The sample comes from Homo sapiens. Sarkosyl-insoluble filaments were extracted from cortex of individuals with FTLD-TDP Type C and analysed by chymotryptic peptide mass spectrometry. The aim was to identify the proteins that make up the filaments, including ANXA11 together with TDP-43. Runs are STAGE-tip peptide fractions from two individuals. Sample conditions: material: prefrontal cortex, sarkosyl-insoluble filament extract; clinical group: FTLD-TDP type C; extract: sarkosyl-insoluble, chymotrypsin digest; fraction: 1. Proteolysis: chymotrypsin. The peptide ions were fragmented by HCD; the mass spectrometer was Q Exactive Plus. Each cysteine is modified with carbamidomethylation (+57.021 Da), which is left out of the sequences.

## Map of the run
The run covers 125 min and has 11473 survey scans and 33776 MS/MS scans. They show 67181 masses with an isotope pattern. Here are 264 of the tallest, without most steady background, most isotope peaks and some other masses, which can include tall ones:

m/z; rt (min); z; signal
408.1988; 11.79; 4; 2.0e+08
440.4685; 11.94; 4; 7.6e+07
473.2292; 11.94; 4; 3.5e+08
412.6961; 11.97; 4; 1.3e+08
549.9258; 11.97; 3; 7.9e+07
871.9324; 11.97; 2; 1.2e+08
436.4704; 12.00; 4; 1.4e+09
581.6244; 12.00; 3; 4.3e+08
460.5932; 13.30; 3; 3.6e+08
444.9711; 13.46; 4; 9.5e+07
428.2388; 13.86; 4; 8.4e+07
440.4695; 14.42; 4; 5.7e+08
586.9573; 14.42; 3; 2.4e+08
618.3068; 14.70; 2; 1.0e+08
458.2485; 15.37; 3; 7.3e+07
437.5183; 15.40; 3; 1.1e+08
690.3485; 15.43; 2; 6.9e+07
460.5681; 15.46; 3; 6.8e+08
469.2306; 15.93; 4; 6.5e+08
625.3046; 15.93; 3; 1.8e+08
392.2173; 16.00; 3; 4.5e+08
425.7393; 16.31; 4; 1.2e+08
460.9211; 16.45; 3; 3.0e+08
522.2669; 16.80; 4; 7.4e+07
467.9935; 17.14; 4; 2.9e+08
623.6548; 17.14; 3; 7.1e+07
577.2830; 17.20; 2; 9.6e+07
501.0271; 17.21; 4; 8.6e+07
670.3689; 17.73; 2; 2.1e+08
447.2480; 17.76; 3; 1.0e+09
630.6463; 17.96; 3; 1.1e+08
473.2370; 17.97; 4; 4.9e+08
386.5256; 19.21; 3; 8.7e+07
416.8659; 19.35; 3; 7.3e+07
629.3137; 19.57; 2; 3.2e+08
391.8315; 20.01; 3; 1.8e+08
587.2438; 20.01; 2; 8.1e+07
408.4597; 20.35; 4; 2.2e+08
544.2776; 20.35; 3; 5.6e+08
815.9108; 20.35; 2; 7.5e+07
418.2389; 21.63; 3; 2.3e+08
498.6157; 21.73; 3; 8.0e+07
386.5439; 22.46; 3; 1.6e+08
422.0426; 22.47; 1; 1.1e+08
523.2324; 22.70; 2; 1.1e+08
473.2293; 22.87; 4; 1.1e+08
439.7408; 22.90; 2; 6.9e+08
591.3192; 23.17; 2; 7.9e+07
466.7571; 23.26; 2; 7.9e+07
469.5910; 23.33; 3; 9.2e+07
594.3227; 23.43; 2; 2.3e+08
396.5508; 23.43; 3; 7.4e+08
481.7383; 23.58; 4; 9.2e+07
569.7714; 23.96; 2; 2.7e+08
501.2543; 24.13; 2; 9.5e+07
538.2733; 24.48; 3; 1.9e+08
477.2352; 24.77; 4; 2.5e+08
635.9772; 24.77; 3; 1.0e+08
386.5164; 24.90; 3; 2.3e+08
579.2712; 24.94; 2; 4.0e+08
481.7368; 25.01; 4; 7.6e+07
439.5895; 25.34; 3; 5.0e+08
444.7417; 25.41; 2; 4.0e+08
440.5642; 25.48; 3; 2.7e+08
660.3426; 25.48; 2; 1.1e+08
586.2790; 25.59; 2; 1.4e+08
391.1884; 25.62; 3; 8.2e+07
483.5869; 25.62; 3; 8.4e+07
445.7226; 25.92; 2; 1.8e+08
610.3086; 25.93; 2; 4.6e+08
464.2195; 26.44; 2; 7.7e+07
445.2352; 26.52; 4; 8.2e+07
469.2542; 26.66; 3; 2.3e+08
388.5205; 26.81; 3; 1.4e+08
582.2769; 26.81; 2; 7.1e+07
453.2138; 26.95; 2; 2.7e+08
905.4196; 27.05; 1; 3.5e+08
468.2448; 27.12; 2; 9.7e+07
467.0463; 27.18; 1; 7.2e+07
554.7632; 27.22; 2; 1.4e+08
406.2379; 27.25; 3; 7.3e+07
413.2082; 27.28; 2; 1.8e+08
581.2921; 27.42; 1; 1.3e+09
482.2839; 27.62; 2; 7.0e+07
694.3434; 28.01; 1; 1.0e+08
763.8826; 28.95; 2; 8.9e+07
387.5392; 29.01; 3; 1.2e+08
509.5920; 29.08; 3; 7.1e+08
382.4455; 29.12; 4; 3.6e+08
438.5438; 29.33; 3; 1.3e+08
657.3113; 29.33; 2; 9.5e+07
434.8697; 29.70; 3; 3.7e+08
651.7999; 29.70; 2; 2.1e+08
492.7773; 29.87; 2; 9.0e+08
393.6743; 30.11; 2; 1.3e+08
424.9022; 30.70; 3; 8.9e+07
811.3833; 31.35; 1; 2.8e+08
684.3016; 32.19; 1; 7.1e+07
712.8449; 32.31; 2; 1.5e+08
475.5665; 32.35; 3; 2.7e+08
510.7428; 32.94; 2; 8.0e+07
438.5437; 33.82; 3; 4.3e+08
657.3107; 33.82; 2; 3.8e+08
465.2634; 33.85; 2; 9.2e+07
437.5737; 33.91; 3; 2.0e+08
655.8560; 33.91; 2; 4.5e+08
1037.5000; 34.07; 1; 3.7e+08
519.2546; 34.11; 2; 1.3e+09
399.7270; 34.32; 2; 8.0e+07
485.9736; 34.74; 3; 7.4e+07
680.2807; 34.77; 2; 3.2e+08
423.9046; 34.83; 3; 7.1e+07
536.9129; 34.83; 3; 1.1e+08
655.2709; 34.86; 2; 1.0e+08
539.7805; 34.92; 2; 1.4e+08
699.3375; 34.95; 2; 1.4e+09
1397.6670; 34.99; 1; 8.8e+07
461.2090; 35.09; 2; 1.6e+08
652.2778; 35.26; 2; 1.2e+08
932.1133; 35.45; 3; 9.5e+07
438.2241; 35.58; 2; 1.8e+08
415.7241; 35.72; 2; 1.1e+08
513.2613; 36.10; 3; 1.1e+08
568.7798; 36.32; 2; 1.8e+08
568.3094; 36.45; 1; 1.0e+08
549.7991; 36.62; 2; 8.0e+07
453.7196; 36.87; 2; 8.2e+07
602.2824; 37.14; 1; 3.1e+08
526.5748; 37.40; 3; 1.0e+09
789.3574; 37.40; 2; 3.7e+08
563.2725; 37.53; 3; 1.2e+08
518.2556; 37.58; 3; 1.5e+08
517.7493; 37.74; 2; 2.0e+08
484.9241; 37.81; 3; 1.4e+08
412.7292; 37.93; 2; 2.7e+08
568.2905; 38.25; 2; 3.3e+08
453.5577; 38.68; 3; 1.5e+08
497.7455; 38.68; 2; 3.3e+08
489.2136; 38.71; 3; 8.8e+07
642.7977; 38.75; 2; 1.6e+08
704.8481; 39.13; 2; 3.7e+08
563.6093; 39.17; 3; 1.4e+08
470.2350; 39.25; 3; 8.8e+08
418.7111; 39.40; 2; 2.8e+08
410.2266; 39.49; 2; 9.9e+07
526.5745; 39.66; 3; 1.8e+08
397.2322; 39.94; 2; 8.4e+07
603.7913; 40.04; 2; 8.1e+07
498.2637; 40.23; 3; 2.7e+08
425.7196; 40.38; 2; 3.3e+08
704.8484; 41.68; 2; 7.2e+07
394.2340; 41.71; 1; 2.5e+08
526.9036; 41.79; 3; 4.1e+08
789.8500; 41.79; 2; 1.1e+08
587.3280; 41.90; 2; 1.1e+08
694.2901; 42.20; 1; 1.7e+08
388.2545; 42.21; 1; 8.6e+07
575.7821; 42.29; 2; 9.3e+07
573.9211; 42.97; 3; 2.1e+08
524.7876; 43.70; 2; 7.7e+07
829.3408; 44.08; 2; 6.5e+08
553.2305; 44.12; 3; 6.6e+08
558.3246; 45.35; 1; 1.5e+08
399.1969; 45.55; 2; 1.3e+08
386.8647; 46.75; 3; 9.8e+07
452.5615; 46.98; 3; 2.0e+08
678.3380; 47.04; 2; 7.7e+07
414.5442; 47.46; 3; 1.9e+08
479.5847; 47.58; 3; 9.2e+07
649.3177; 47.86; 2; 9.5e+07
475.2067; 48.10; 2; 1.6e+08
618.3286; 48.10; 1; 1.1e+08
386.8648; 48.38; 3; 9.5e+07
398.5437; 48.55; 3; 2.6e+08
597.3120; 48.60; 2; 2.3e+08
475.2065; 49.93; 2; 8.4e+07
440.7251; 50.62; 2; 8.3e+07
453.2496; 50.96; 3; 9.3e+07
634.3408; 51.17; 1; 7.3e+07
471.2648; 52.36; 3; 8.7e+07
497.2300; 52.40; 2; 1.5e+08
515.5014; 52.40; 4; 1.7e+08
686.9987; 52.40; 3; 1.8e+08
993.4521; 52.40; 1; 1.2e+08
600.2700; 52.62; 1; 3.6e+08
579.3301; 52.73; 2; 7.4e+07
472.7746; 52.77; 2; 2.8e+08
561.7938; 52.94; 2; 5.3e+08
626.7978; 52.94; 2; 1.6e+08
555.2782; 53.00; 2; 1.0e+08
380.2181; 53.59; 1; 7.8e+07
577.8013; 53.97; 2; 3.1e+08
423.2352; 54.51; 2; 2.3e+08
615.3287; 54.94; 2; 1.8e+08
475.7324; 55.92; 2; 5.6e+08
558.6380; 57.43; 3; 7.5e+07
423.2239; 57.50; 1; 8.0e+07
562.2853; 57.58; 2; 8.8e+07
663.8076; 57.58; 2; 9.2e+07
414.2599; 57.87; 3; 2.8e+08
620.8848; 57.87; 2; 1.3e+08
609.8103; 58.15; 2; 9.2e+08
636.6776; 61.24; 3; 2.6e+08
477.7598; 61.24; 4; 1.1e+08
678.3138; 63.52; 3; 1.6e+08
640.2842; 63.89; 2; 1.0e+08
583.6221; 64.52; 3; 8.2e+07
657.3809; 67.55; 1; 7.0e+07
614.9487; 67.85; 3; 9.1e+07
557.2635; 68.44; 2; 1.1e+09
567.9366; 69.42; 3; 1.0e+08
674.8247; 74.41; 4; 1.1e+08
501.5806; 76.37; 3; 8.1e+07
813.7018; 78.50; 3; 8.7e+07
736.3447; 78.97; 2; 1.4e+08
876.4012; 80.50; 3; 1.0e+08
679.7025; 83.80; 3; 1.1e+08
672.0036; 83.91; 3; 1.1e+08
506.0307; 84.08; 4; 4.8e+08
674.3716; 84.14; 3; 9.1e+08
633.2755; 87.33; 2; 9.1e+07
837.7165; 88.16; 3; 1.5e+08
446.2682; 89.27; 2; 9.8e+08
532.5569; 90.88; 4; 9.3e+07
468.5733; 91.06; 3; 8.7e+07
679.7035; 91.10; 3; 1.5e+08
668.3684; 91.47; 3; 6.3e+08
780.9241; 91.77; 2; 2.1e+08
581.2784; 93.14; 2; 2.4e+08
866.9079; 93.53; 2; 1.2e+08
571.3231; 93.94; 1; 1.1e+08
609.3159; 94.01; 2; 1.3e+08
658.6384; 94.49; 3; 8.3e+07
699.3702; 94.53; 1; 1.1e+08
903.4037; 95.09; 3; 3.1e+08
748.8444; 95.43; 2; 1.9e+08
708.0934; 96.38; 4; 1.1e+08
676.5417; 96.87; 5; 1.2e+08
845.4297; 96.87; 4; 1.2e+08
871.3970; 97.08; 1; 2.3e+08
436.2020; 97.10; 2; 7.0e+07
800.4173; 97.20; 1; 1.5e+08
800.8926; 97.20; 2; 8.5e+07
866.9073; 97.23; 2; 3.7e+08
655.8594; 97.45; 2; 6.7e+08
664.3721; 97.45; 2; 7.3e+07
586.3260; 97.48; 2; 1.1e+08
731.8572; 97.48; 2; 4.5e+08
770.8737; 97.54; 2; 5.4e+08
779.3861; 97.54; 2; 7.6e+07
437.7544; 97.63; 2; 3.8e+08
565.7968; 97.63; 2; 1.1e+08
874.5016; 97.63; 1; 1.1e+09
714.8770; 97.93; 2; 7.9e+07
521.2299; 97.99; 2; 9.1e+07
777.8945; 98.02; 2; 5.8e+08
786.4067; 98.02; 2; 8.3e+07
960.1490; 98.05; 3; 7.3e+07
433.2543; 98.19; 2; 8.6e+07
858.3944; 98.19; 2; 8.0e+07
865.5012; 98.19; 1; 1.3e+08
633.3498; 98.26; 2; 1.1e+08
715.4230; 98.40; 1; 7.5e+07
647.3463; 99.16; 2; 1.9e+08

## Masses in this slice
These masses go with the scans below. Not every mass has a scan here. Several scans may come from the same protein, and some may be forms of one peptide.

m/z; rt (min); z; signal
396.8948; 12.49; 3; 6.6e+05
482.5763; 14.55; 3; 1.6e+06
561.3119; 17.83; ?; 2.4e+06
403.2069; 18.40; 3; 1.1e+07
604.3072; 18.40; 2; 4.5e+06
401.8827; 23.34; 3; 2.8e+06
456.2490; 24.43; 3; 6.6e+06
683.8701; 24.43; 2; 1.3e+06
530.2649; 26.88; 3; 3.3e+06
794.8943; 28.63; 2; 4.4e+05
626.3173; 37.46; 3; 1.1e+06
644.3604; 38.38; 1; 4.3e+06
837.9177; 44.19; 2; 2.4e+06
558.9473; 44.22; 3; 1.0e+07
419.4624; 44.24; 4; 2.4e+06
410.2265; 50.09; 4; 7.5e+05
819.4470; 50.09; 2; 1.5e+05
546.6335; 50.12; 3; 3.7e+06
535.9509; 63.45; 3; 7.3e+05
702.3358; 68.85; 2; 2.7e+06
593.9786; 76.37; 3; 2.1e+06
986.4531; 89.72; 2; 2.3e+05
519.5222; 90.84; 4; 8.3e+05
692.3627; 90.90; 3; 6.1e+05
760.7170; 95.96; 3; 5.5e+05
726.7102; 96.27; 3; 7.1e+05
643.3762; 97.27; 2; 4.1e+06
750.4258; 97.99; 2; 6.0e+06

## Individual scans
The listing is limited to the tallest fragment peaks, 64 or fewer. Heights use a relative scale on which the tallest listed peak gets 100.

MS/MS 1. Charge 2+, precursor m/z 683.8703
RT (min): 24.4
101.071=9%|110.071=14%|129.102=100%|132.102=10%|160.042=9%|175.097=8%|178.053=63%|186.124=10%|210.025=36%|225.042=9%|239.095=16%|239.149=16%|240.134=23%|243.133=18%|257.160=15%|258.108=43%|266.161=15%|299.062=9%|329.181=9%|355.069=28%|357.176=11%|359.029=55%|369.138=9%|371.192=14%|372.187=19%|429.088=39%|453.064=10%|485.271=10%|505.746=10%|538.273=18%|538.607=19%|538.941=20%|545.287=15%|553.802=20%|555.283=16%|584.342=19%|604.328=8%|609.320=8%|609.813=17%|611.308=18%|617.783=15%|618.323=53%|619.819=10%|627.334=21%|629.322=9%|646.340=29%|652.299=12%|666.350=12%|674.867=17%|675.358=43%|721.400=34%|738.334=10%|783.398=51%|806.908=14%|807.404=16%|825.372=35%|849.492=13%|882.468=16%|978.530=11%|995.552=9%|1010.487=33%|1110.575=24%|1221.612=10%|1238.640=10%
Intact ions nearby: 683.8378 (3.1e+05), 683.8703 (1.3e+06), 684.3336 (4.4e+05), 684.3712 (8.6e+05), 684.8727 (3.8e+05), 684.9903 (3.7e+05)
Matches:
* KQDLVHKEQEL (prob. 99%)
Assigned peaks: 618.323 is b10++, 783.398 is y6+, 675.358 is prec-NH3++, 721.400 is b6+, 646.340 is y5+, 1110.575 is y9+, 240.134 is b2-NH3+, 553.802 is b9++, 584.342 is b5+, 372.187 is b3+, 611.308 is y10-NH3++, 243.133 is y2-H2O+, 609.813 is b10-NH3++, 674.867 is prec-H2O++, 882.468 is y7+, 239.149 is b2-H2O+, 266.161 is int HK, 257.160 is b2+, 545.287 is b9-NH3++, 110.071 is imm(H), 371.192 is y3-H2O+, 849.492 is b7+, 978.530 is b8+, 1221.612 is y10-NH3+, 485.271 is b4+, 619.819 is y10++, 132.102 is y1+, 1238.640 is y10+, 995.552 is y8+, 101.071 is imm(Q), 609.320 is b10-H2O++
Apparently also in the isolation window: AADVGKSGTEREF, charge 2, m/z 683.83; its peaks: 258.108 is b3+, 357.176 is b4+, 629.322 is b7+, 825.372 is y7+, 1010.487 is y9+

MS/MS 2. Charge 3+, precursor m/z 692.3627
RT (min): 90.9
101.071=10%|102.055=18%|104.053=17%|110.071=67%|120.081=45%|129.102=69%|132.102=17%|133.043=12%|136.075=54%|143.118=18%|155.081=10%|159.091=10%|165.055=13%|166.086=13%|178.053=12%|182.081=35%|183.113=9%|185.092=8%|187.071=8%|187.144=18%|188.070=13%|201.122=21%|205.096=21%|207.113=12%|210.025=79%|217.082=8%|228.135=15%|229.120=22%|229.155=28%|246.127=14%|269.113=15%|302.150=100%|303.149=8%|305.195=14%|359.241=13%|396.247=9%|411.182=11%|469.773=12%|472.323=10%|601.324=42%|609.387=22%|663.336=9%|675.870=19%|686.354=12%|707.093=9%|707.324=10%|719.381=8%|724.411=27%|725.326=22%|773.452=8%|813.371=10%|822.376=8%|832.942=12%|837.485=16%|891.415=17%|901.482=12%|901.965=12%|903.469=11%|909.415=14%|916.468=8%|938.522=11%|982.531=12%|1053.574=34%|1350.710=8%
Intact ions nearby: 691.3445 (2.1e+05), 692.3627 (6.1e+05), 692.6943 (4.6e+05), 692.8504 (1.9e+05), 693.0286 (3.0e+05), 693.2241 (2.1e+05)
Matches:
* CLHGGLSPSIDTLDHIRAL (prob. 99%)
Assigned peaks: 110.071 is imm(H), 601.324 is y17+++, 1053.574 is y9+, 724.411 is y6+, 725.326 is b7+, 609.387 is y5+, 675.870 is y12++, 891.415 is b9-H2O+, 132.102 is y1+, 837.485 is y7+, 228.135 is int GGL, 909.415 is b9+, 246.127 is a2+, 305.195 is y5++, 359.241 is y3+, 686.354 is prec-H2O+++, 901.482 is y17++, 133.043 is a1+, 469.773 is y8++, 832.942 is y16++, 411.182 is b3+, 707.324 is b7-H2O+, 472.323 is y4+, 719.381 is y13++

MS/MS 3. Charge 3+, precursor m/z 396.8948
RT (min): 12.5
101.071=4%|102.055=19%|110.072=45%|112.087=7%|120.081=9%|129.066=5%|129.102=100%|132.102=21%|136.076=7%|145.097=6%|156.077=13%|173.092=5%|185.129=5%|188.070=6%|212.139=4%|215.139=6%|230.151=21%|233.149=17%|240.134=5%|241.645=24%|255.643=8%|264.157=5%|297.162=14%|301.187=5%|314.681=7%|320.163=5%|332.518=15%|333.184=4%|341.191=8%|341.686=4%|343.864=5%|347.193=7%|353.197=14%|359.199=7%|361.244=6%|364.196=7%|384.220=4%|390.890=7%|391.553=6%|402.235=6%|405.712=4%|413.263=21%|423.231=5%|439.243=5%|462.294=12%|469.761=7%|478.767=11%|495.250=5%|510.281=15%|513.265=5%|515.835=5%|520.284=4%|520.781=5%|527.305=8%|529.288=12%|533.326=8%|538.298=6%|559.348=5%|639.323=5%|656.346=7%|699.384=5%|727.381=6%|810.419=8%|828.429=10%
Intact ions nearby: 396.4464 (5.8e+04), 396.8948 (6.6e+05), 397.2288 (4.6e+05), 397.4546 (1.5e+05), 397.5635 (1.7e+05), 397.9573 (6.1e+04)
Matches:
* RKGANEATKTL (prob. 99%)
Assigned peaks: 413.263 is b4+, 132.102 is y1+, 102.055 is imm(E), 233.149 is y2+, 510.281 is b5-NH3+, 529.288 is b10++, 462.294 is y4+, 478.767 is b9++, 828.429 is b8+, 255.643 is b5-NH3++, 527.305 is b5+, 810.419 is b8-H2O+, 533.326 is y5+, 364.196 is b7++, 469.761 is b9-H2O++, 112.087 is imm(R-NH3), 390.890 is prec-H2O+++, 656.346 is b6+, 215.139 is y2-H2O+, 727.381 is b7+, 361.244 is y3+, 402.235 is int ATKT, 639.323 is b6-NH3+, 320.163 is b6-NH3++, 520.781 is b10-NH3++, 264.157 is b5++, 301.187 is int ATK, 405.712 is b8-H2O++, 520.284 is b10-H2O++

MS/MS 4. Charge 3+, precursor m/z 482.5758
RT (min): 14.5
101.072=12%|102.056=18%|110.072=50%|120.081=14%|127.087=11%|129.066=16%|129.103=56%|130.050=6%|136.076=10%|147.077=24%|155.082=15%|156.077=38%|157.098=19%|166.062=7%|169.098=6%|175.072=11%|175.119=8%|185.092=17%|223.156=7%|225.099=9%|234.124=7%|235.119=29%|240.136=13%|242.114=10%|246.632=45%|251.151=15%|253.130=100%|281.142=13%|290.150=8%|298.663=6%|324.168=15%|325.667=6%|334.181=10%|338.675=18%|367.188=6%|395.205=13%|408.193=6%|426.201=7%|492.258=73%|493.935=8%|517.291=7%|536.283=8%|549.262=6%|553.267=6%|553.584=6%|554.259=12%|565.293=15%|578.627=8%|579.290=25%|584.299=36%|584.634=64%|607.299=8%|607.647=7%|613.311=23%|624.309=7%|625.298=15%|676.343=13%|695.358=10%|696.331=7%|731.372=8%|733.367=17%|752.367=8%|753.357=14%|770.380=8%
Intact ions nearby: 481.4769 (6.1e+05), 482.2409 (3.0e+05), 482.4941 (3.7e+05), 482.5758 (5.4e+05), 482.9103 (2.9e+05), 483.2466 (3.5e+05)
Matches:
* QGKEQAAGPSPAAPH (prob. 99%)
Assigned peaks: 253.130 is y2+, 492.258 is y5+, 110.072 is imm(H), 246.632 is y5++, 156.077 is y1+, 235.119 is y2-H2O+, 579.290 is y6+, 157.098 is int PS-CO, 338.675 is y7++, 102.056 is imm(E), 733.367 is y8+, 185.092 is int PS, 129.066 is int AG, 324.168 is y3+, 155.082 is int GP, 625.298 is b6-NH3+, 753.357 is b8-NH3+, 395.205 is y4+, 281.142 is y6-H2O++, 240.136 is int PAA, 676.343 is y7+, 101.072 is a1+, 554.259 is b5-NH3+, 127.087 is int GP-CO, 242.114 is int GPS, 290.150 is y6++, 770.380 is b8+, 752.367 is b8-H2O+, 624.309 is b6-H2O+, 426.201 is b4-NH3+, 696.331 is b7-NH3+, 367.188 is y8++, 169.098 is int PA

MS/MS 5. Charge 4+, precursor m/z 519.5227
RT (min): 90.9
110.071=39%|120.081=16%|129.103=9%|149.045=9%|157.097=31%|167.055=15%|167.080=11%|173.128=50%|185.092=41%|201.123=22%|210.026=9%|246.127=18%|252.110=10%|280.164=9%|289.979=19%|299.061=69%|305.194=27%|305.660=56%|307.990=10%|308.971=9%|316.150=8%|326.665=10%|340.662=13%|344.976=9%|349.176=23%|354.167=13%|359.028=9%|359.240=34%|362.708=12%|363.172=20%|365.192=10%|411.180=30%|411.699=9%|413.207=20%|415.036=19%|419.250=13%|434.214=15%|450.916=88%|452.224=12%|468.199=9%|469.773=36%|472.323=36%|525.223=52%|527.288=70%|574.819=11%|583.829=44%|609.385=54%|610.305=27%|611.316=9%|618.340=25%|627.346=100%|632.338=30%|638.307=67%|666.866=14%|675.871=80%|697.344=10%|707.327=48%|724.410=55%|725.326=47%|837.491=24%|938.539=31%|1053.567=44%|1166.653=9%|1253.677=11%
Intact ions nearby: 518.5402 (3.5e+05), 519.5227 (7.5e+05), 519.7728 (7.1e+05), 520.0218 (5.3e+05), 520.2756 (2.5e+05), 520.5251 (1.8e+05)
Same neutral mass as scan 2, at another charge and at about the same time. The peaks in common include scan 2's y4+, y5+, y5++, y6+, y7+, y8++, y9+ and y12++.
Matches:
* CLHGGLSPSIDTLDHIRAL (prob. 99%)
Assigned peaks: 627.346 is y11++, 450.916 is y12+++, 675.871 is y12++, 527.288 is y9++, 638.307 is b6+, 724.410 is y6+, 609.385 is y5+, 525.223 is b5+, 173.128 is int LS-CO, 707.327 is b7-H2O+, 1053.567 is y9+, 583.829 is y10++, 185.092 is int SP, 110.071 is imm(H), 472.323 is y4+, 469.773 is y8++, 359.240 is y3+, 157.097 is int SP-CO, 938.539 is y8+, 411.180 is b3+, 305.194 is y5++, 618.340 is y11-H2O++, 837.491 is y7+, 201.123 is int LS, 363.172 is b7++, 246.127 is a2+, 666.866 is y12-H2O++, 354.167 is b7-H2O++, 419.250 is y7++, 362.708 is y6++, 1253.677 is y11+, 167.080 is int SP-H2O, 574.819 is y10-H2O++, 252.110 is int HGG, 365.192 is int LHGG, 411.699 is b8++, 468.199 is b4+, 1166.653 is y10+, 316.150 is int SID

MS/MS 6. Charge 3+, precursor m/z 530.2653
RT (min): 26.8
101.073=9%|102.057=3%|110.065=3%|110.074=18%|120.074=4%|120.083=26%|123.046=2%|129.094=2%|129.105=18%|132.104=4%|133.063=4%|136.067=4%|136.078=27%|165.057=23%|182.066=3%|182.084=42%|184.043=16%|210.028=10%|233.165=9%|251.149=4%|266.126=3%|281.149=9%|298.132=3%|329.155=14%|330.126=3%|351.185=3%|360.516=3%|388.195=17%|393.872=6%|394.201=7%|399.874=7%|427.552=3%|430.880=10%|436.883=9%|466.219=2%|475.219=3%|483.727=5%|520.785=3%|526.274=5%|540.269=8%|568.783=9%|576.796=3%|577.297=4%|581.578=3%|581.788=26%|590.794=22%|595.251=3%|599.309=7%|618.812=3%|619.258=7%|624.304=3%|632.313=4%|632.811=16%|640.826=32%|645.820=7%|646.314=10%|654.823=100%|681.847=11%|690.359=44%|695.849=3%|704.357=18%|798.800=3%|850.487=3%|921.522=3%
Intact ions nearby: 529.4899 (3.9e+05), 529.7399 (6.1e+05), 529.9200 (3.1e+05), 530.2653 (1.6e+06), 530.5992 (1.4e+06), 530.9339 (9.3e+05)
Matches:
* RGN(+0.98)HESRQITQVY (prob. 98%)
Assigned peaks: 654.823 is b11++, 581.788 is b10-H2O++, 590.794 is b10++, 704.357 is b12++, 329.155 is b3+, 646.314 is b11-NH3++, 281.149 is y2+, 540.269 is b9++, 645.820 is b11-H2O++, 483.727 is b8++, 595.251 is b5+, 298.132 is b5++, 695.849 is b12-NH3++, 475.219 is b8-NH3++, 466.219 is b4+

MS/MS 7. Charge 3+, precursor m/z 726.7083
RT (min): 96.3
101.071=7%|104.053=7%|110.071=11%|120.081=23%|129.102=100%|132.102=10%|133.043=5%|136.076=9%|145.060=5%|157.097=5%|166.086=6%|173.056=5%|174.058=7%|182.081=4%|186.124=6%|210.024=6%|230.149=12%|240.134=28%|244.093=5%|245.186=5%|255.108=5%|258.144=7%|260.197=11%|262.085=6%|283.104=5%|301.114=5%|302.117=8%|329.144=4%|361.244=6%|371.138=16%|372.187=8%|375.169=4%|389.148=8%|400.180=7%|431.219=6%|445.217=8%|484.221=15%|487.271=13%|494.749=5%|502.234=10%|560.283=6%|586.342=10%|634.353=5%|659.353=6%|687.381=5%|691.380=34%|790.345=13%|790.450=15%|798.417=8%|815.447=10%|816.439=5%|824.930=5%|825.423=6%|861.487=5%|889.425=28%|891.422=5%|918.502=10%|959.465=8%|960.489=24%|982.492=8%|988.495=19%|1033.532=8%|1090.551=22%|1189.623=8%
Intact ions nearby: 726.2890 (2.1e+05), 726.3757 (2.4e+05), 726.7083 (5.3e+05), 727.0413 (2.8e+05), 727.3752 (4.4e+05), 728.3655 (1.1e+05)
Matches:
* KEPSSPEAQKLFEDMVTKL as its M+1 isotope (prob. 90%)
Assigned peaks: 240.134 is b2-H2O+, 960.489 is y17++, 120.081 is imm(F), 230.149 is a2+, 260.197 is y2+, 132.102 is y1+, 959.465 is b17++, 982.492 is y8+, 258.144 is b2+, 101.071 is imm(Q), 104.053 is imm(M), 361.244 is y3+, 824.930 is y14++, 329.144 is int EAQ

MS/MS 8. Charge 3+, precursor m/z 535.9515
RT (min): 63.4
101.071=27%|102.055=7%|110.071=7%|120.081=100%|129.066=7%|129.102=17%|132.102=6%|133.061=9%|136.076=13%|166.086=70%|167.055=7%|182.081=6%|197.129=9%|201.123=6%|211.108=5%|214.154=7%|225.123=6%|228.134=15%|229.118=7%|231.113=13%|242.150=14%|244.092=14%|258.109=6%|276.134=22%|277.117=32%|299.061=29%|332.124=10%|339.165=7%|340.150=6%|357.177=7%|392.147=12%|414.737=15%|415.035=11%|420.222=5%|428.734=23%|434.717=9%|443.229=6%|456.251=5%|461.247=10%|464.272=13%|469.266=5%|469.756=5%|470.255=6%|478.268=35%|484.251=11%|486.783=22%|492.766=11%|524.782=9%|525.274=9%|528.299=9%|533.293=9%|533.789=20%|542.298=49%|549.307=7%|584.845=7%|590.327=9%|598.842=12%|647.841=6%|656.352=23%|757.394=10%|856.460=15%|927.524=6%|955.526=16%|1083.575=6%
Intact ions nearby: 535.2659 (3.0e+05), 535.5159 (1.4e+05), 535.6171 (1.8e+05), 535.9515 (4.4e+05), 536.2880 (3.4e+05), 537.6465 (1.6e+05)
Matches:
* SRKQQEVVQIDQF as its M+1 isotope (prob. 99%)
Assigned peaks: 120.081 is imm(F), 166.086 is y1+, 542.298 is b9++, 478.268 is b8++, 277.117 is y2-NH3+, 101.071 is imm(Q), 428.734 is b7++, 656.352 is b11++, 276.134 is y2-H2O+, 533.789 is b9-NH3++, 955.526 is b8+, 856.460 is b7+, 228.134 is int VQ, 244.092 is int DQ, 242.150 is int QI, 598.842 is b10++, 392.147 is y3-NH3+, 757.394 is b6+, 533.293 is b9-H2O++, 590.327 is b10-NH3++, 357.177 is int QEV, 102.055 is imm(E), 214.154 is int QI-CO, 229.118 is int EV, 339.165 is int QEV-H2O, 470.255 is b8-NH3++ isotope, 647.841 is b11-NH3++, 258.109 is int QE, 201.123 is int EV-CO, 469.756 is b8-NH3++, 420.222 is b7-NH3++, 469.266 is b8-H2O++, 211.108 is int EV-H2O

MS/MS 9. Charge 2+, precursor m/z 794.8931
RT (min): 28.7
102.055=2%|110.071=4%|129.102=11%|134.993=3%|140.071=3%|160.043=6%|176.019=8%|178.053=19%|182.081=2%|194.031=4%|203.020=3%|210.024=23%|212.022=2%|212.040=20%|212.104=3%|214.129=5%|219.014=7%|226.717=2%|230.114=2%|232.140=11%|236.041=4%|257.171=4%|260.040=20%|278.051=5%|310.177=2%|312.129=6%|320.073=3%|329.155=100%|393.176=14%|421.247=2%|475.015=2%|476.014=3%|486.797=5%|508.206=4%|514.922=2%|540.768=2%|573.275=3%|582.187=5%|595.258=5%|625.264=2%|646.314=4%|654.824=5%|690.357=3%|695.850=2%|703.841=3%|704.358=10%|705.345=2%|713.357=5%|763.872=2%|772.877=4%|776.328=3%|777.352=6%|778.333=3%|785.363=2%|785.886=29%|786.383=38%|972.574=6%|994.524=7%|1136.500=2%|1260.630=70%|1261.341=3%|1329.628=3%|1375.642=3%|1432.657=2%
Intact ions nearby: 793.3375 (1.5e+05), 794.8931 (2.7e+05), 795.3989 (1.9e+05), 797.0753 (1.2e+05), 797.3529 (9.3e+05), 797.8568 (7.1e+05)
Same neutral mass as scan 6, in a different charge state, but 2 min later. Recurring here: that scan's b3+, b5+, b11++ and b12++.
Matches:
* RGN(+0.98)HESRQITQVY (prob. 99%)
Assigned peaks: 329.155 is b3+, 1260.630 is y10+, 786.383 is prec-NH3++, 785.886 is prec-H2O++, 704.358 is b12++, 994.524 is y8+, 312.129 is b3-NH3+, 214.129 is b2+, 595.258 is b5+, 654.824 is b11++, 110.071 is imm(H), 646.314 is b11-NH3++, 1375.642 is y11+, 212.104 is int TQ-H2O, 230.114 is int TQ, 695.850 is b12-NH3++, 182.081 is y1+, 102.055 is imm(E)

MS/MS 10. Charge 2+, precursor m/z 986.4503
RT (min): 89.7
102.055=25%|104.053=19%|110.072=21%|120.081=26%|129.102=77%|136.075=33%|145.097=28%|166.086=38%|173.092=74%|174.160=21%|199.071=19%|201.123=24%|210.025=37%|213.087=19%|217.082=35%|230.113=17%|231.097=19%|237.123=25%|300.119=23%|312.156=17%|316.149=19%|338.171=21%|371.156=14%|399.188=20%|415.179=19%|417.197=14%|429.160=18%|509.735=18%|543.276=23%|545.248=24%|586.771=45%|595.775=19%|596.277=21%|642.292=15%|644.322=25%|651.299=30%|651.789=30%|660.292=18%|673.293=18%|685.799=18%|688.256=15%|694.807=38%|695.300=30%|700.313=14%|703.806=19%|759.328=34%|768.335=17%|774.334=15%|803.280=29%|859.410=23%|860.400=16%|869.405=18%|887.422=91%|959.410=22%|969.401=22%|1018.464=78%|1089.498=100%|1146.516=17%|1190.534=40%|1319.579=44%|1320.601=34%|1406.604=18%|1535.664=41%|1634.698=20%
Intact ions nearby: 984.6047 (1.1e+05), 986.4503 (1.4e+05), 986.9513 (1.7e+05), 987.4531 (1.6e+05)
Matches:
* TQGRDDTIMATESEVTAF (prob. 99%)
Assigned peaks: 1089.498 is b10+, 887.422 is b8+, 1018.464 is b9+, 173.092 is int AT, 586.771 is b11-H2O++, 1319.579 is b12+, 1535.664 is b14+, 1190.534 is b11+, 694.807 is b13-H2O++, 166.086 is y1+, 217.082 is int DT, 759.328 is b14-H2O++, 651.299 is b12-H2O++, 651.789 is b12-NH3++, 695.300 is b13-NH3++, 145.097 is int AT-CO, 120.081 is imm(F), 102.055 is imm(E), 237.123 is y2+, 201.123 is int VT, 545.248 is b10++, 338.171 is y3+, 596.277 is b11++ isotope, 595.775 is b11++, 231.097 is int TE, 104.053 is imm(M), 213.087 is b2-NH3+, 316.149 is int SEV, 703.806 is b13++, 199.071 is int DT-H2O, 869.405 is b8-H2O+, 660.292 is b12++, 1406.604 is b13+, 673.293 is b6+, 509.735 is b9++, 230.113 is b2+, 768.335 is b14++, 774.334 is b7+, 417.197 is int SEVT

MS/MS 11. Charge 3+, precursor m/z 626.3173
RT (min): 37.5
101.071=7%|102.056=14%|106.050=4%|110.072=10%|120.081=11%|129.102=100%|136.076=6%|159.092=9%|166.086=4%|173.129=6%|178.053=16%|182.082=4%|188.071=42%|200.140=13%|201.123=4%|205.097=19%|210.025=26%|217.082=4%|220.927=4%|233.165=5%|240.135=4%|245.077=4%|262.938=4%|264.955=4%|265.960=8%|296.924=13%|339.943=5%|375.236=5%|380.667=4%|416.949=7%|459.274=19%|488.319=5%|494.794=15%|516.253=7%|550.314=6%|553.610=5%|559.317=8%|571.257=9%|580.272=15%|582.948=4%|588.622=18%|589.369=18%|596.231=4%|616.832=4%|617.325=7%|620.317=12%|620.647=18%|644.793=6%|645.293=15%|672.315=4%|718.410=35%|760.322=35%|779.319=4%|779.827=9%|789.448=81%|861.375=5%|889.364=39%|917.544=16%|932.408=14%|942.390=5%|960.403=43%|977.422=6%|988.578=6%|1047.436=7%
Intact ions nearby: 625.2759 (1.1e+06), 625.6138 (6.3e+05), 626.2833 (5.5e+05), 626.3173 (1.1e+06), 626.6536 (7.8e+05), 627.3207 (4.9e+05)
Matches:
* RSSANEDEAKAETIRSL (prob. 99%)
Assigned peaks: 789.448 is y7+, 960.403 is b9+, 889.364 is b8+, 718.410 is y6+, 760.322 is b7+, 459.274 is y8++, 620.647 is prec-NH3+++, 589.369 is y5+, 917.544 is y8+, 645.293 is b6+, 580.272 is b11++, 494.794 is y9++, 102.056 is imm(E), 932.408 is a9+, 200.140 is int AK, 620.317 is prec-H2O+++, 559.317 is y10++, 516.253 is b5+, 550.314 is y10-H2O++, 644.793 is b12++, 988.578 is y9+, 488.319 is y4+, 942.390 is b9-H2O+, 861.375 is a8+, 375.236 is y3+, 245.077 is int ED, 380.667 is b7++, 217.082 is int ED-CO, 616.832 is y11++, 201.123 is y2-H2O+

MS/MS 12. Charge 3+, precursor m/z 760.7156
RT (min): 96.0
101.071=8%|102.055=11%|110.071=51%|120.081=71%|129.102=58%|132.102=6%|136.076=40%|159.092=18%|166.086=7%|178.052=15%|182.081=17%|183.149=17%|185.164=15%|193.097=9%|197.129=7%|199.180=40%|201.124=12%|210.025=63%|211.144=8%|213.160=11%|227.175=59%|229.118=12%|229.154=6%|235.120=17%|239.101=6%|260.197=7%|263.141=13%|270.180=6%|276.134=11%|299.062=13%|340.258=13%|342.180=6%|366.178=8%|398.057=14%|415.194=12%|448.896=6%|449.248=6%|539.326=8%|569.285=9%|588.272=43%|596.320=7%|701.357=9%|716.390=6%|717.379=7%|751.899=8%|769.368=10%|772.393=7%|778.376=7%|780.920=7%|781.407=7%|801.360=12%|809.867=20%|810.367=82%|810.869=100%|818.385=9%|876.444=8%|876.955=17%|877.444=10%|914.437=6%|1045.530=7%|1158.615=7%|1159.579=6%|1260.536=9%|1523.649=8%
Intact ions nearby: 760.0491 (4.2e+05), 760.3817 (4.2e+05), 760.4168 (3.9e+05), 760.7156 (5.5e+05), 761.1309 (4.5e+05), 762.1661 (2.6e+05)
Matches: no peptide assigned

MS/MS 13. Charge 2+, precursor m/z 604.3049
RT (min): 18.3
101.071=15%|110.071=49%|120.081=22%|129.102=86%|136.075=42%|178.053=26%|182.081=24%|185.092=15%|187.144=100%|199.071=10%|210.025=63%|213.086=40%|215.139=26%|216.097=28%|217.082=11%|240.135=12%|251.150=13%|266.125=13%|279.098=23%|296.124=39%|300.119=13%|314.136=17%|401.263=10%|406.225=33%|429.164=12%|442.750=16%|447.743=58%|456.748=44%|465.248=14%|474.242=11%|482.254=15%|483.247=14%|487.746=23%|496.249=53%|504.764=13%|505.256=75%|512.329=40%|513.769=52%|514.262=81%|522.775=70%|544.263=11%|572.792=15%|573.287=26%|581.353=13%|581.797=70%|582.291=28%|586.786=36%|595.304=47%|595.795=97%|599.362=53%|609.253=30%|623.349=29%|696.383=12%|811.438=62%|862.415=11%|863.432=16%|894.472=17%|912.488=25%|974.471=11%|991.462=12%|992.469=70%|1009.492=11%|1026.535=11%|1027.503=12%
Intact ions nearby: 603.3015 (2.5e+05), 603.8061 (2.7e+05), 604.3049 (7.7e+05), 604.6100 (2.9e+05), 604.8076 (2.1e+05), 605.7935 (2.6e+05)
Matches:
* RIGGKSPDTNY (prob. 99%)
Assigned peaks: 595.795 is prec-NH3++, 505.256 is b10-NH3++, 811.438 is b8+, 447.743 is b9-H2O++, 599.362 is b6+, 513.769 is b10++, 595.304 is prec-H2O++, 456.748 is b9++, 136.075 is imm(Y), 512.329 is b5+, 296.124 is y2+, 406.225 is b8++, 609.253 is y5+, 912.488 is b9+, 182.081 is y1+, 279.098 is y2-NH3+, 314.136 is int PDT, 894.472 is b9-H2O+, 581.353 is b6-H2O+, 504.764 is b10-H2O++, 300.119 is int SPD, 1026.535 is b10+

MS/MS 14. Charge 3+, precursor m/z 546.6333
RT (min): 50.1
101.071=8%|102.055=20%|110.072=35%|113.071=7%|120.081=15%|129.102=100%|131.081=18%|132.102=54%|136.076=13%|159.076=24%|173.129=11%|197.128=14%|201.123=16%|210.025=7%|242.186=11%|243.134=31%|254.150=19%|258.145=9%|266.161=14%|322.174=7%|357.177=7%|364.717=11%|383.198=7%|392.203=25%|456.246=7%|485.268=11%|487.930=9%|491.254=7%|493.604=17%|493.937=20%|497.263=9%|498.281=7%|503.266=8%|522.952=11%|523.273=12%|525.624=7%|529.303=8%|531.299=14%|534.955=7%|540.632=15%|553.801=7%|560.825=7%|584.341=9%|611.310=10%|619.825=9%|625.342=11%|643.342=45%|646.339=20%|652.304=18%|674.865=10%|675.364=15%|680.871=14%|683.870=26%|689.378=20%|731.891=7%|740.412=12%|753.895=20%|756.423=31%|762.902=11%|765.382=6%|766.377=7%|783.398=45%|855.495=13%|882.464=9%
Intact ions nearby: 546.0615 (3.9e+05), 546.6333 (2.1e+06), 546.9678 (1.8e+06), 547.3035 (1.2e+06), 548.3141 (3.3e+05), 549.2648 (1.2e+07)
Compared with scan 1, the neutral mass is about 271.15 Da heavier. The peaks in common include scan 1's y1+, y5+, y6+, y7+ and y10++. Shifted by that mass, divided by the ion's charge: that scan's b3+ to 643.342 (b6+ here), b4+ to 756.423 (b7+ here), b5+ to 855.495 (b8+ here), b9++ to 689.378 (b12++ here), b10++ to 753.895 (b13++ here).
Matches:
* ASLKQDLVHKEQEL (prob. 99%)
Assigned peaks: 132.102 is y1+, 783.398 is y6+, 643.342 is b6+, 110.072 is imm(H), 243.134 is y2-H2O+, 756.423 is b7+, 683.870 is y11++, 392.203 is y6++, 159.076 is b2+, 689.378 is b12++, 102.055 is imm(E), 753.895 is b13++, 646.339 is y5+, 254.150 is b3-H2O+, 131.081 is a2+, 201.123 is int SL, 675.364 is y11-NH3++, 540.632 is prec-H2O+++, 266.161 is int HK, 680.871 is b12-NH3++, 855.495 is b8+, 740.412 is y12++, 242.186 is int LK, 173.129 is int SL-CO, 625.342 is b11++, 522.952 is y13+++, 674.865 is y11-H2O++, 611.310 is y10-NH3++, 619.825 is y10++, 258.145 is int KE, 882.464 is y7+, 101.071 is imm(Q), 357.177 is int QDL, 731.891 is y12-NH3++, 322.174 is b6++, 456.246 is y11+++, 560.825 is b10++, 498.281 is y8++, 766.377 is y6-NH3+, 383.198 is y6-H2O++, 765.382 is y6-H2O+

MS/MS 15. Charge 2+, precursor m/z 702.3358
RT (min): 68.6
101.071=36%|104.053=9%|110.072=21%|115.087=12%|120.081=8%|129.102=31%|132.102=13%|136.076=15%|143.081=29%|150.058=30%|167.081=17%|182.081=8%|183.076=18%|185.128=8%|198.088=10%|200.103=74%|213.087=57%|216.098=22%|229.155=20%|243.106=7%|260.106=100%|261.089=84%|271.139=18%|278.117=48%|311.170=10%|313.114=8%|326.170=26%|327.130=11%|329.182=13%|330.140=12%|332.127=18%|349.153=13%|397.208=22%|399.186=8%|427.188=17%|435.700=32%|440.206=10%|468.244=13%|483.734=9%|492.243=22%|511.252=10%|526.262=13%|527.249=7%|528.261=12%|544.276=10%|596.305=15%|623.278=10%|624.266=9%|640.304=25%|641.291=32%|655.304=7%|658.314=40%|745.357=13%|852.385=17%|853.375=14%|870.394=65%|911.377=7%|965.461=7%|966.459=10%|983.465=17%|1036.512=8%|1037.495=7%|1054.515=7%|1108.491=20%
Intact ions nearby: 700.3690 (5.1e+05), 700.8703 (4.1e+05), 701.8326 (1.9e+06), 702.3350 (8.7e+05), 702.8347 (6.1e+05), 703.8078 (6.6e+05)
Matches:
* QSLSQNPDLAAQM as its M+1 isotope (prob. 90%)
Assigned peaks: 260.106 is y2-H2O+, 261.089 is y2-NH3+, 200.103 is int AQ, 870.394 is b8+, 213.087 is int PD, 278.117 is y2+, 658.314 is b6+, 101.071 is a1+, 641.291 is b6-NH3+, 150.058 is y1+, 143.081 is int AA, 326.170 is int PDL, 640.304 is b6-H2O+, 216.098 is b2+, 397.208 is int PDLA, 271.139 is int AAQ, 332.127 is y3-NH3+, 852.385 is b8-H2O+, 596.305 is int PDLAAQ, 853.375 is b8-NH3+, 349.153 is y3+, 468.244 is int PDLAA, 329.182 is b3+, 526.262 is b5-H2O+, 745.357 is y7+, 330.140 is int SQN, 115.087 is int AA-CO, 327.130 is int NPD, 198.088 is b2-H2O+, 966.459 is b9-NH3+, 544.276 is b5+, 311.170 is b3-H2O+, 104.053 is imm(M), 1036.512 is b10-H2O+, 185.128 is int LA, 399.186 is b4-NH3+, 1037.495 is b10-NH3+, 1054.515 is b10+, 243.106 is int QN, 965.461 is b9-H2O+, 527.249 is b5-NH3+

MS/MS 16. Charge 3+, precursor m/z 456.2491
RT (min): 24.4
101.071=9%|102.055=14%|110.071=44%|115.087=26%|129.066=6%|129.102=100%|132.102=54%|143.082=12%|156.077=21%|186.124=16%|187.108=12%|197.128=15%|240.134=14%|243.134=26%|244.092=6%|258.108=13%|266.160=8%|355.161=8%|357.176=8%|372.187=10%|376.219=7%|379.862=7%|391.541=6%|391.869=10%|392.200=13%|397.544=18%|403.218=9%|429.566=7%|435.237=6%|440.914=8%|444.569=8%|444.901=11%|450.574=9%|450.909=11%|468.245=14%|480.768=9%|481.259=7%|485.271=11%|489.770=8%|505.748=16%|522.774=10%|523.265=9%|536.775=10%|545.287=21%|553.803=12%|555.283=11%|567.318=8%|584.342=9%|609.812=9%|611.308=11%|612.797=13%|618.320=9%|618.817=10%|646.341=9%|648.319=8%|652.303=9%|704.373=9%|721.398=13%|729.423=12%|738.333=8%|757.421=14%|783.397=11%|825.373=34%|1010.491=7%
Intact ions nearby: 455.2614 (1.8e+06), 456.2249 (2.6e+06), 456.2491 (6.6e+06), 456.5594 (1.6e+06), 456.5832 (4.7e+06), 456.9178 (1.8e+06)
Same neutral mass as scan 1, at another charge and at about the same time. Recurring here: scan 1's b4+, b5+, b6+, b9++, b10++, y1+, y5+ and y6+.
Matches:
* KQDLVHKEQEL (prob. 99%)
Assigned peaks: 132.102 is y1+, 110.071 is imm(H), 243.134 is y2-H2O+, 545.287 is b9-NH3++, 102.055 is imm(E), 468.245 is b4-NH3+, 240.134 is b2-NH3+, 721.398 is b6+, 392.200 is y6++, 553.803 is b9++, 485.271 is b4+, 450.909 is prec-NH3+++ isotope, 783.397 is y6+, 611.308 is y10-NH3++, 372.187 is b3+, 618.817 is b10++ isotope, 101.071 is imm(Q), 646.341 is y5+, 584.342 is b5+, 450.574 is prec-NH3+++, 609.812 is b10-NH3++, 704.373 is b6-NH3+, 618.320 is b10++, 523.265 is int HKEQ, 480.768 is b8-H2O++, 567.318 is b5-NH3+, 355.161 is b3-NH3+, 489.770 is b8++, 481.259 is b8-NH3++
Apparently also in the isolation window: AADVGKSGTEREF, charge 3, m/z 456.23; its peaks: 143.082 is b2+, 258.108 is b3+, 357.176 is b4+, 825.373 is y7+, 1010.491 is y9+

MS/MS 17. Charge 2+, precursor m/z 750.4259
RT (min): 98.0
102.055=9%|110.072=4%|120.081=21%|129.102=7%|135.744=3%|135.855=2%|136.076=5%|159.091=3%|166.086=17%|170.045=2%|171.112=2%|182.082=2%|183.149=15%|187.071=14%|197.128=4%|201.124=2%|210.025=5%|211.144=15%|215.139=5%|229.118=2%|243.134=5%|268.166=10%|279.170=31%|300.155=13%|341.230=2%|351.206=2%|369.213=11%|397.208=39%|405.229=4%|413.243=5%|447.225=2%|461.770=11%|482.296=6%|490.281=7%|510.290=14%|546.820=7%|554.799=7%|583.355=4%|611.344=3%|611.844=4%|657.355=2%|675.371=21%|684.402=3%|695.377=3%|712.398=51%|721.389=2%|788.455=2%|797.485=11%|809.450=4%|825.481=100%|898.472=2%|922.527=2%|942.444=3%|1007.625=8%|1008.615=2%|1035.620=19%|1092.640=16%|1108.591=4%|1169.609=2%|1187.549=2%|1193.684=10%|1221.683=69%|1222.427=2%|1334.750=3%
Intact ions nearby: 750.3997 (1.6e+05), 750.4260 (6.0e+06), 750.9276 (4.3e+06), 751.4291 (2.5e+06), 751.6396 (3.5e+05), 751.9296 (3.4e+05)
Matches:
* ALREIEIPLGELF (prob. 99%)
Assigned peaks: 825.481 is b7+, 1221.683 is b11+, 712.398 is b6+, 397.208 is int PLGE, 279.170 is y2+, 675.371 is y6+, 120.081 is imm(F), 1035.620 is b9+, 166.086 is y1+, 1092.640 is b10+, 183.149 is int IP-CO, 211.144 is int IP, 510.290 is int PLGEL, 187.071 is int GE, 300.155 is int LGE, 461.770 is b8++, 797.485 is a7+, 268.166 is int PLG, 1193.684 is a11+, 102.055 is imm(E), 1007.625 is a9+, 546.820 is b10++, 215.139 is int EI-CO, 243.134 is int EI, 413.243 is b7++, 583.355 is b5+, 611.844 is b11++ isotope, 684.402 is a6+, 695.377 is b6-NH3+, 611.344 is b11++, 447.225 is y4-H2O+, 922.527 is b8+, 788.455 is y7+, 341.230 is b3+, 657.355 is y6-H2O+, 171.112 is int LG

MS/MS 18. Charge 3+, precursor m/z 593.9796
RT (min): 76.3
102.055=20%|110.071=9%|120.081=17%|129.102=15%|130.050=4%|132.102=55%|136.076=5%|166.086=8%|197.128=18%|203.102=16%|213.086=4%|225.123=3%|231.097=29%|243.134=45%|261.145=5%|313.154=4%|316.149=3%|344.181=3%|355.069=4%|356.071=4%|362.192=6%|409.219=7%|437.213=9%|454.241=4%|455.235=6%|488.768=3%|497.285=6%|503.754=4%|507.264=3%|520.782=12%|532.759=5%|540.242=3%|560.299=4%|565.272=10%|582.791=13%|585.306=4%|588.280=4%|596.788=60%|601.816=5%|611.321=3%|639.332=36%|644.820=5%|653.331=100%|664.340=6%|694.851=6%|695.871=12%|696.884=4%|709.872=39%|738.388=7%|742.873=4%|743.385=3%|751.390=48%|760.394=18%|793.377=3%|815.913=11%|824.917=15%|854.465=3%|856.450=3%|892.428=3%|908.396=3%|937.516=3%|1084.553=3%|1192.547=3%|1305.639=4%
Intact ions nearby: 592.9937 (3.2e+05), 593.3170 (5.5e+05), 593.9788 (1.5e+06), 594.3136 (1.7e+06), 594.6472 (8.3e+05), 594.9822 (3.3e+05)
Matches:
* IGEHQVEDRQLITEL (prob. 99%)
Assigned peaks: 653.331 is b11++, 596.788 is b10++, 132.102 is y1+, 751.390 is b13-H2O++, 243.134 is y2-H2O+, 709.872 is b12++, 231.097 is int TE, 102.055 is imm(E), 760.394 is b13++, 203.102 is int TE-CO, 824.917 is b14++, 815.913 is b14-H2O++, 565.272 is b5+, 437.213 is b4+, 110.071 is imm(H), 409.219 is a4+, 664.340 is b6+, 362.192 is y3+, 644.820 is b11-NH3++, 532.759 is b9++, 261.145 is y2+, 213.086 is int TE-H2O, 588.280 is b10-NH3++, 793.377 is b7+, 344.181 is y3-H2O+

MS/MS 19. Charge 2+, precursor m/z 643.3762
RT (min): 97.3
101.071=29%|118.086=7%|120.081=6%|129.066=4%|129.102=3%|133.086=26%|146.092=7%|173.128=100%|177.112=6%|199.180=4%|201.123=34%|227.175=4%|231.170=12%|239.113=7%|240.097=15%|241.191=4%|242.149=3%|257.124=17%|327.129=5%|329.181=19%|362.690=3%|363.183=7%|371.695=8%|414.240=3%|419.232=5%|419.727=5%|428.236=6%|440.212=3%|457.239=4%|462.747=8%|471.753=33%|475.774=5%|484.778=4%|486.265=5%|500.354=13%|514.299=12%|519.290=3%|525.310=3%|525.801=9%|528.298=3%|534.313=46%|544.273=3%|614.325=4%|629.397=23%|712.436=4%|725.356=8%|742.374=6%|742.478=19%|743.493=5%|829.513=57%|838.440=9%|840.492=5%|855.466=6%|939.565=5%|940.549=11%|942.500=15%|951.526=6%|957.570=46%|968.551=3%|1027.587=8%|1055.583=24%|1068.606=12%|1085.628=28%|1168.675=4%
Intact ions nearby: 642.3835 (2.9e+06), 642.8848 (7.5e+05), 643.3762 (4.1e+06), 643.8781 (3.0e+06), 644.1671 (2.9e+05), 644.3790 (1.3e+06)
Matches:
* SIQQSIERLLV (prob. 99%)
Assigned peaks: 173.128 is a2+, 829.513 is y7+, 534.313 is y9-H2O++, 957.570 is y8+, 201.123 is b2+, 471.753 is b8++, 101.071 is imm(Q), 1085.628 is y9+, 1055.583 is b9+, 629.397 is y5+, 742.478 is y6+, 329.181 is b3+, 257.124 is int QQ, 942.500 is b8+, 500.354 is y4+, 1068.606 is y9-NH3+, 231.170 is y2+, 940.549 is y8-NH3+, 1027.587 is a9+, 462.747 is b8-H2O++, 118.086 is y1+, 939.565 is y8-H2O+, 486.265 is int SIER, 227.175 is int LL, 457.239 is b4+, 1168.675 is b10+, 199.180 is int LL-CO, 440.212 is b4-NH3+, 242.149 is int IQ, 519.290 is b9-H2O++, 544.273 is b5+, 528.298 is b9++

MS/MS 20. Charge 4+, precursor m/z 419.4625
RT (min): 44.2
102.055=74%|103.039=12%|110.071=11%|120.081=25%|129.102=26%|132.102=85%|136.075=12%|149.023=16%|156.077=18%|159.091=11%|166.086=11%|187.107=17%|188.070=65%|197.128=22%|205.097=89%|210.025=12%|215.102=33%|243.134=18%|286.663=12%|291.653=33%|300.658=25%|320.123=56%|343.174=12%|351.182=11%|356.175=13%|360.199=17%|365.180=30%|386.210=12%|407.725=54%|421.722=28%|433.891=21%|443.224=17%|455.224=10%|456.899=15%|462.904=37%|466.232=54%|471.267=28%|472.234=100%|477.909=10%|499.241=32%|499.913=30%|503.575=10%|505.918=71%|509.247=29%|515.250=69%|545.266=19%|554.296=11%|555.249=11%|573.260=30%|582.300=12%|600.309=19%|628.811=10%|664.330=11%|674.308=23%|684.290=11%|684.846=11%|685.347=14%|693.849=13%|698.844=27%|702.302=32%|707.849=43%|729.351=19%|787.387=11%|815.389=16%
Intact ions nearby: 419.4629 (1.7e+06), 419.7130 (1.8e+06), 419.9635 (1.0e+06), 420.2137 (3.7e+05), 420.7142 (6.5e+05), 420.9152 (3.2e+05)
Matches:
* GREKEELEERASEL (prob. 99%)
Assigned peaks: 472.234 is b12+++, 132.102 is y1+, 102.055 is imm(E), 515.250 is b13+++, 707.849 is b12++, 291.653 is b5-H2O++, 365.180 is b6++, 471.267 is b4+, 421.722 is b7++, 698.844 is b12-H2O++, 300.658 is b5++, 729.351 is b6+, 600.309 is b5+, 243.134 is y2-H2O+, 443.224 is b11+++, 815.389 is y7-H2O+, 356.175 is b6-H2O++, 582.300 is b5-H2O+, 343.174 is b3+, 664.330 is b11++, 628.811 is b10++

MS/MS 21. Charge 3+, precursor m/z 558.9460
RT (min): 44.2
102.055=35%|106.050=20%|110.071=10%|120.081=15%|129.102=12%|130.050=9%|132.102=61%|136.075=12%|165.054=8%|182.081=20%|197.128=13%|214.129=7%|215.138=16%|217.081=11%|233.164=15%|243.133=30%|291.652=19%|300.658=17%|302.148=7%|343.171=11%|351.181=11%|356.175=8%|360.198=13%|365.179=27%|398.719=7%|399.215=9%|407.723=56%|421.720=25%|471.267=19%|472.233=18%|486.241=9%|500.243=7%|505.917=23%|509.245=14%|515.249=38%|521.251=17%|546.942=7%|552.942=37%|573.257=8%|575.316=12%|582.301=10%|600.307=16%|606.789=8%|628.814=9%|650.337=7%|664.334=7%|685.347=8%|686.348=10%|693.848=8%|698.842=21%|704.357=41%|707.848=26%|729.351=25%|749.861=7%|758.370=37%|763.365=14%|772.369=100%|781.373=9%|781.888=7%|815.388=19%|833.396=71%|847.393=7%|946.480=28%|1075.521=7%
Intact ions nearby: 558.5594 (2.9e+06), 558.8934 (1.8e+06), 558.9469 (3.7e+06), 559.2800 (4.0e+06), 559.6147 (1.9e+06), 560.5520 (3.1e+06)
Same neutral mass as scan 20, in a different charge state and at about the same time. Recurring here: that scan's b5++, b6+, b6++, b7++, b10++, b11++, b12++ and y1+.
Matches:
* GREKEELEERASEL (prob. 99%)
Assigned peaks: 772.369 is b13++, 833.396 is y7+, 132.102 is y1+, 704.357 is y6+, 552.942 is prec-H2O+++, 102.055 is imm(E), 243.133 is y2-H2O+, 946.480 is y8+, 365.179 is b6++, 707.848 is b12++, 729.351 is b6+, 421.720 is b7++, 698.842 is b12-H2O++, 471.267 is b4+, 291.652 is b5-H2O++, 815.388 is y7-H2O+, 300.658 is b5++, 600.307 is b5+, 763.365 is b13-H2O++, 575.316 is y5+, 217.081 is int SE, 343.171 is b3+, 582.301 is b5-H2O+, 686.348 is y6-H2O+, 628.814 is b10++, 486.241 is b8++, 356.175 is b6-H2O++, 1075.521 is y9+, 214.129 is b2+, 664.334 is b11++

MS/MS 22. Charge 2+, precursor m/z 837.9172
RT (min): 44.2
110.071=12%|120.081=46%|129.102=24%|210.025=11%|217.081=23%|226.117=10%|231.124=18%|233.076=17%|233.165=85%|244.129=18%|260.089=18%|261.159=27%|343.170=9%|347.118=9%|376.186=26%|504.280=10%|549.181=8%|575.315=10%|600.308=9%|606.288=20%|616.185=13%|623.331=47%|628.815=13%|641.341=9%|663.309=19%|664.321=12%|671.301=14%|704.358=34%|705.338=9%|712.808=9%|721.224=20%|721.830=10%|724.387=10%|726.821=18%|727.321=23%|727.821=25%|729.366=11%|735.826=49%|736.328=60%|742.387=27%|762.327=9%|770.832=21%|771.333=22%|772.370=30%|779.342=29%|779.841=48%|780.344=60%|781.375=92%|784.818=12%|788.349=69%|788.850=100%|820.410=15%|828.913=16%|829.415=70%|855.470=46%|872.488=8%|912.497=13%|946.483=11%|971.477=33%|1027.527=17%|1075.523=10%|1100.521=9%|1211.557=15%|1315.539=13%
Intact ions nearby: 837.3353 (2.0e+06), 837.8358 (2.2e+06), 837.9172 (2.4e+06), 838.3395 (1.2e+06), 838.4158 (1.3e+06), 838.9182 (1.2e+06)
The same neutral mass as scan 20, at another charge and at about the same time. The peaks in common include that scan's b3+, b5+ and b10++.
Matches:
* GREKEELEERASEL (prob. 99%)
Assigned peaks: 704.358 is y6+, 971.477 is b8+, 772.370 is b13++, 828.913 is prec-H2O++, 628.815 is b10++, 946.483 is y8+, 575.315 is y5+, 1075.523 is y9+, 343.170 is b3+, 1100.521 is b9+, 600.308 is b5+

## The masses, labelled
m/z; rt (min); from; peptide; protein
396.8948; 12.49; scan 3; RKGANEATKTL; SNU13
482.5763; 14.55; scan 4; QGKEQAAGPSPAAPH; FBXO41
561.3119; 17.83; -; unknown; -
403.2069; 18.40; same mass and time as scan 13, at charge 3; RIGGKSPDTNY; PPP2CA (or a close relative)
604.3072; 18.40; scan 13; RIGGKSPDTNY; PPP2CA (or a close relative)
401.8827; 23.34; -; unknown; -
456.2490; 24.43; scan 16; KQDLVHKEQEL; FBXO41
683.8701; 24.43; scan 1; KQDLVHKEQEL; FBXO41
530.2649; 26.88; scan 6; RGN(+0.98)HESRQITQVY; PPP2CA (or a close relative)
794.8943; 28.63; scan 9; RGN(+0.98)HESRQITQVY; PPP2CA (or a close relative)
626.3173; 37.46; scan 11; RSSANEDEAKAETIRSL; SYN2
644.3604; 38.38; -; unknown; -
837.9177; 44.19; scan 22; GREKEELEERASEL; FBXO41
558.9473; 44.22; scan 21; GREKEELEERASEL; FBXO41
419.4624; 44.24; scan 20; GREKEELEERASEL; FBXO41
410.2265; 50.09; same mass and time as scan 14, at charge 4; ASLKQDLVHKEQEL; FBXO41
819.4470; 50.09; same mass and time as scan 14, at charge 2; ASLKQDLVHKEQEL; FBXO41
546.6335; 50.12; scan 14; ASLKQDLVHKEQEL; FBXO41
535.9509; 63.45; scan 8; SRKQQEVVQIDQF as its M+1 isotope; FBXO41
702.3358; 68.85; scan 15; QSLSQNPDLAAQM as its M+1 isotope; -
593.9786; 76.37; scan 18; IGEHQVEDRQLITEL; SYN2
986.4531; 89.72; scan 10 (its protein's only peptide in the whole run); TQGRDDTIMATESEVTAF; ADK (rests on one peptide)
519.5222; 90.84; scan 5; CLHGGLSPSIDTLDHIRAL; PPP2CA (or a close relative)
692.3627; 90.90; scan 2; CLHGGLSPSIDTLDHIRAL; PPP2CA (or a close relative)
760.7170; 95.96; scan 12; unknown; -
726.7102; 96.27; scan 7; KEPSSPEAQKLFEDMVTKL as its M+1 isotope; FBXO41
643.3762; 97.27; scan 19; SIQQSIERLLV; SNU13
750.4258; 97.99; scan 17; ALREIEIPLGELF; FBXO41

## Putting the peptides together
- Scans 1, 4, 7, 8, 14, 16, 17, 20, 21 and 22: 7 peptides of F-box only protein 41 (FBXO41, Q8TF61). These scans cover residues 90-104, 146-158, 259-272, 284-310 and 836-854 of its 875 residues.
- Scans 2, 5, 6, 9 and 13: 3 peptides of Serine/threonine-protein phosphatase 2A catalytic subunit alpha isoform (PPP2CA, P67775). These scans cover residues 70-80, 115-127 and 165-183 of its 309 residues. Each could also come from a close relative.
- Scans 3 and 19: 2 peptides of NHP2-like protein 1 (SNU13, P55769). These scans cover residues 36-46 and 118-128 of its 128 residues.
- Scans 11 and 18: 2 peptides of Synapsin-2 (SYN2, Q92777). These scans cover residues 395-409 and 556-572 of its 582 residues.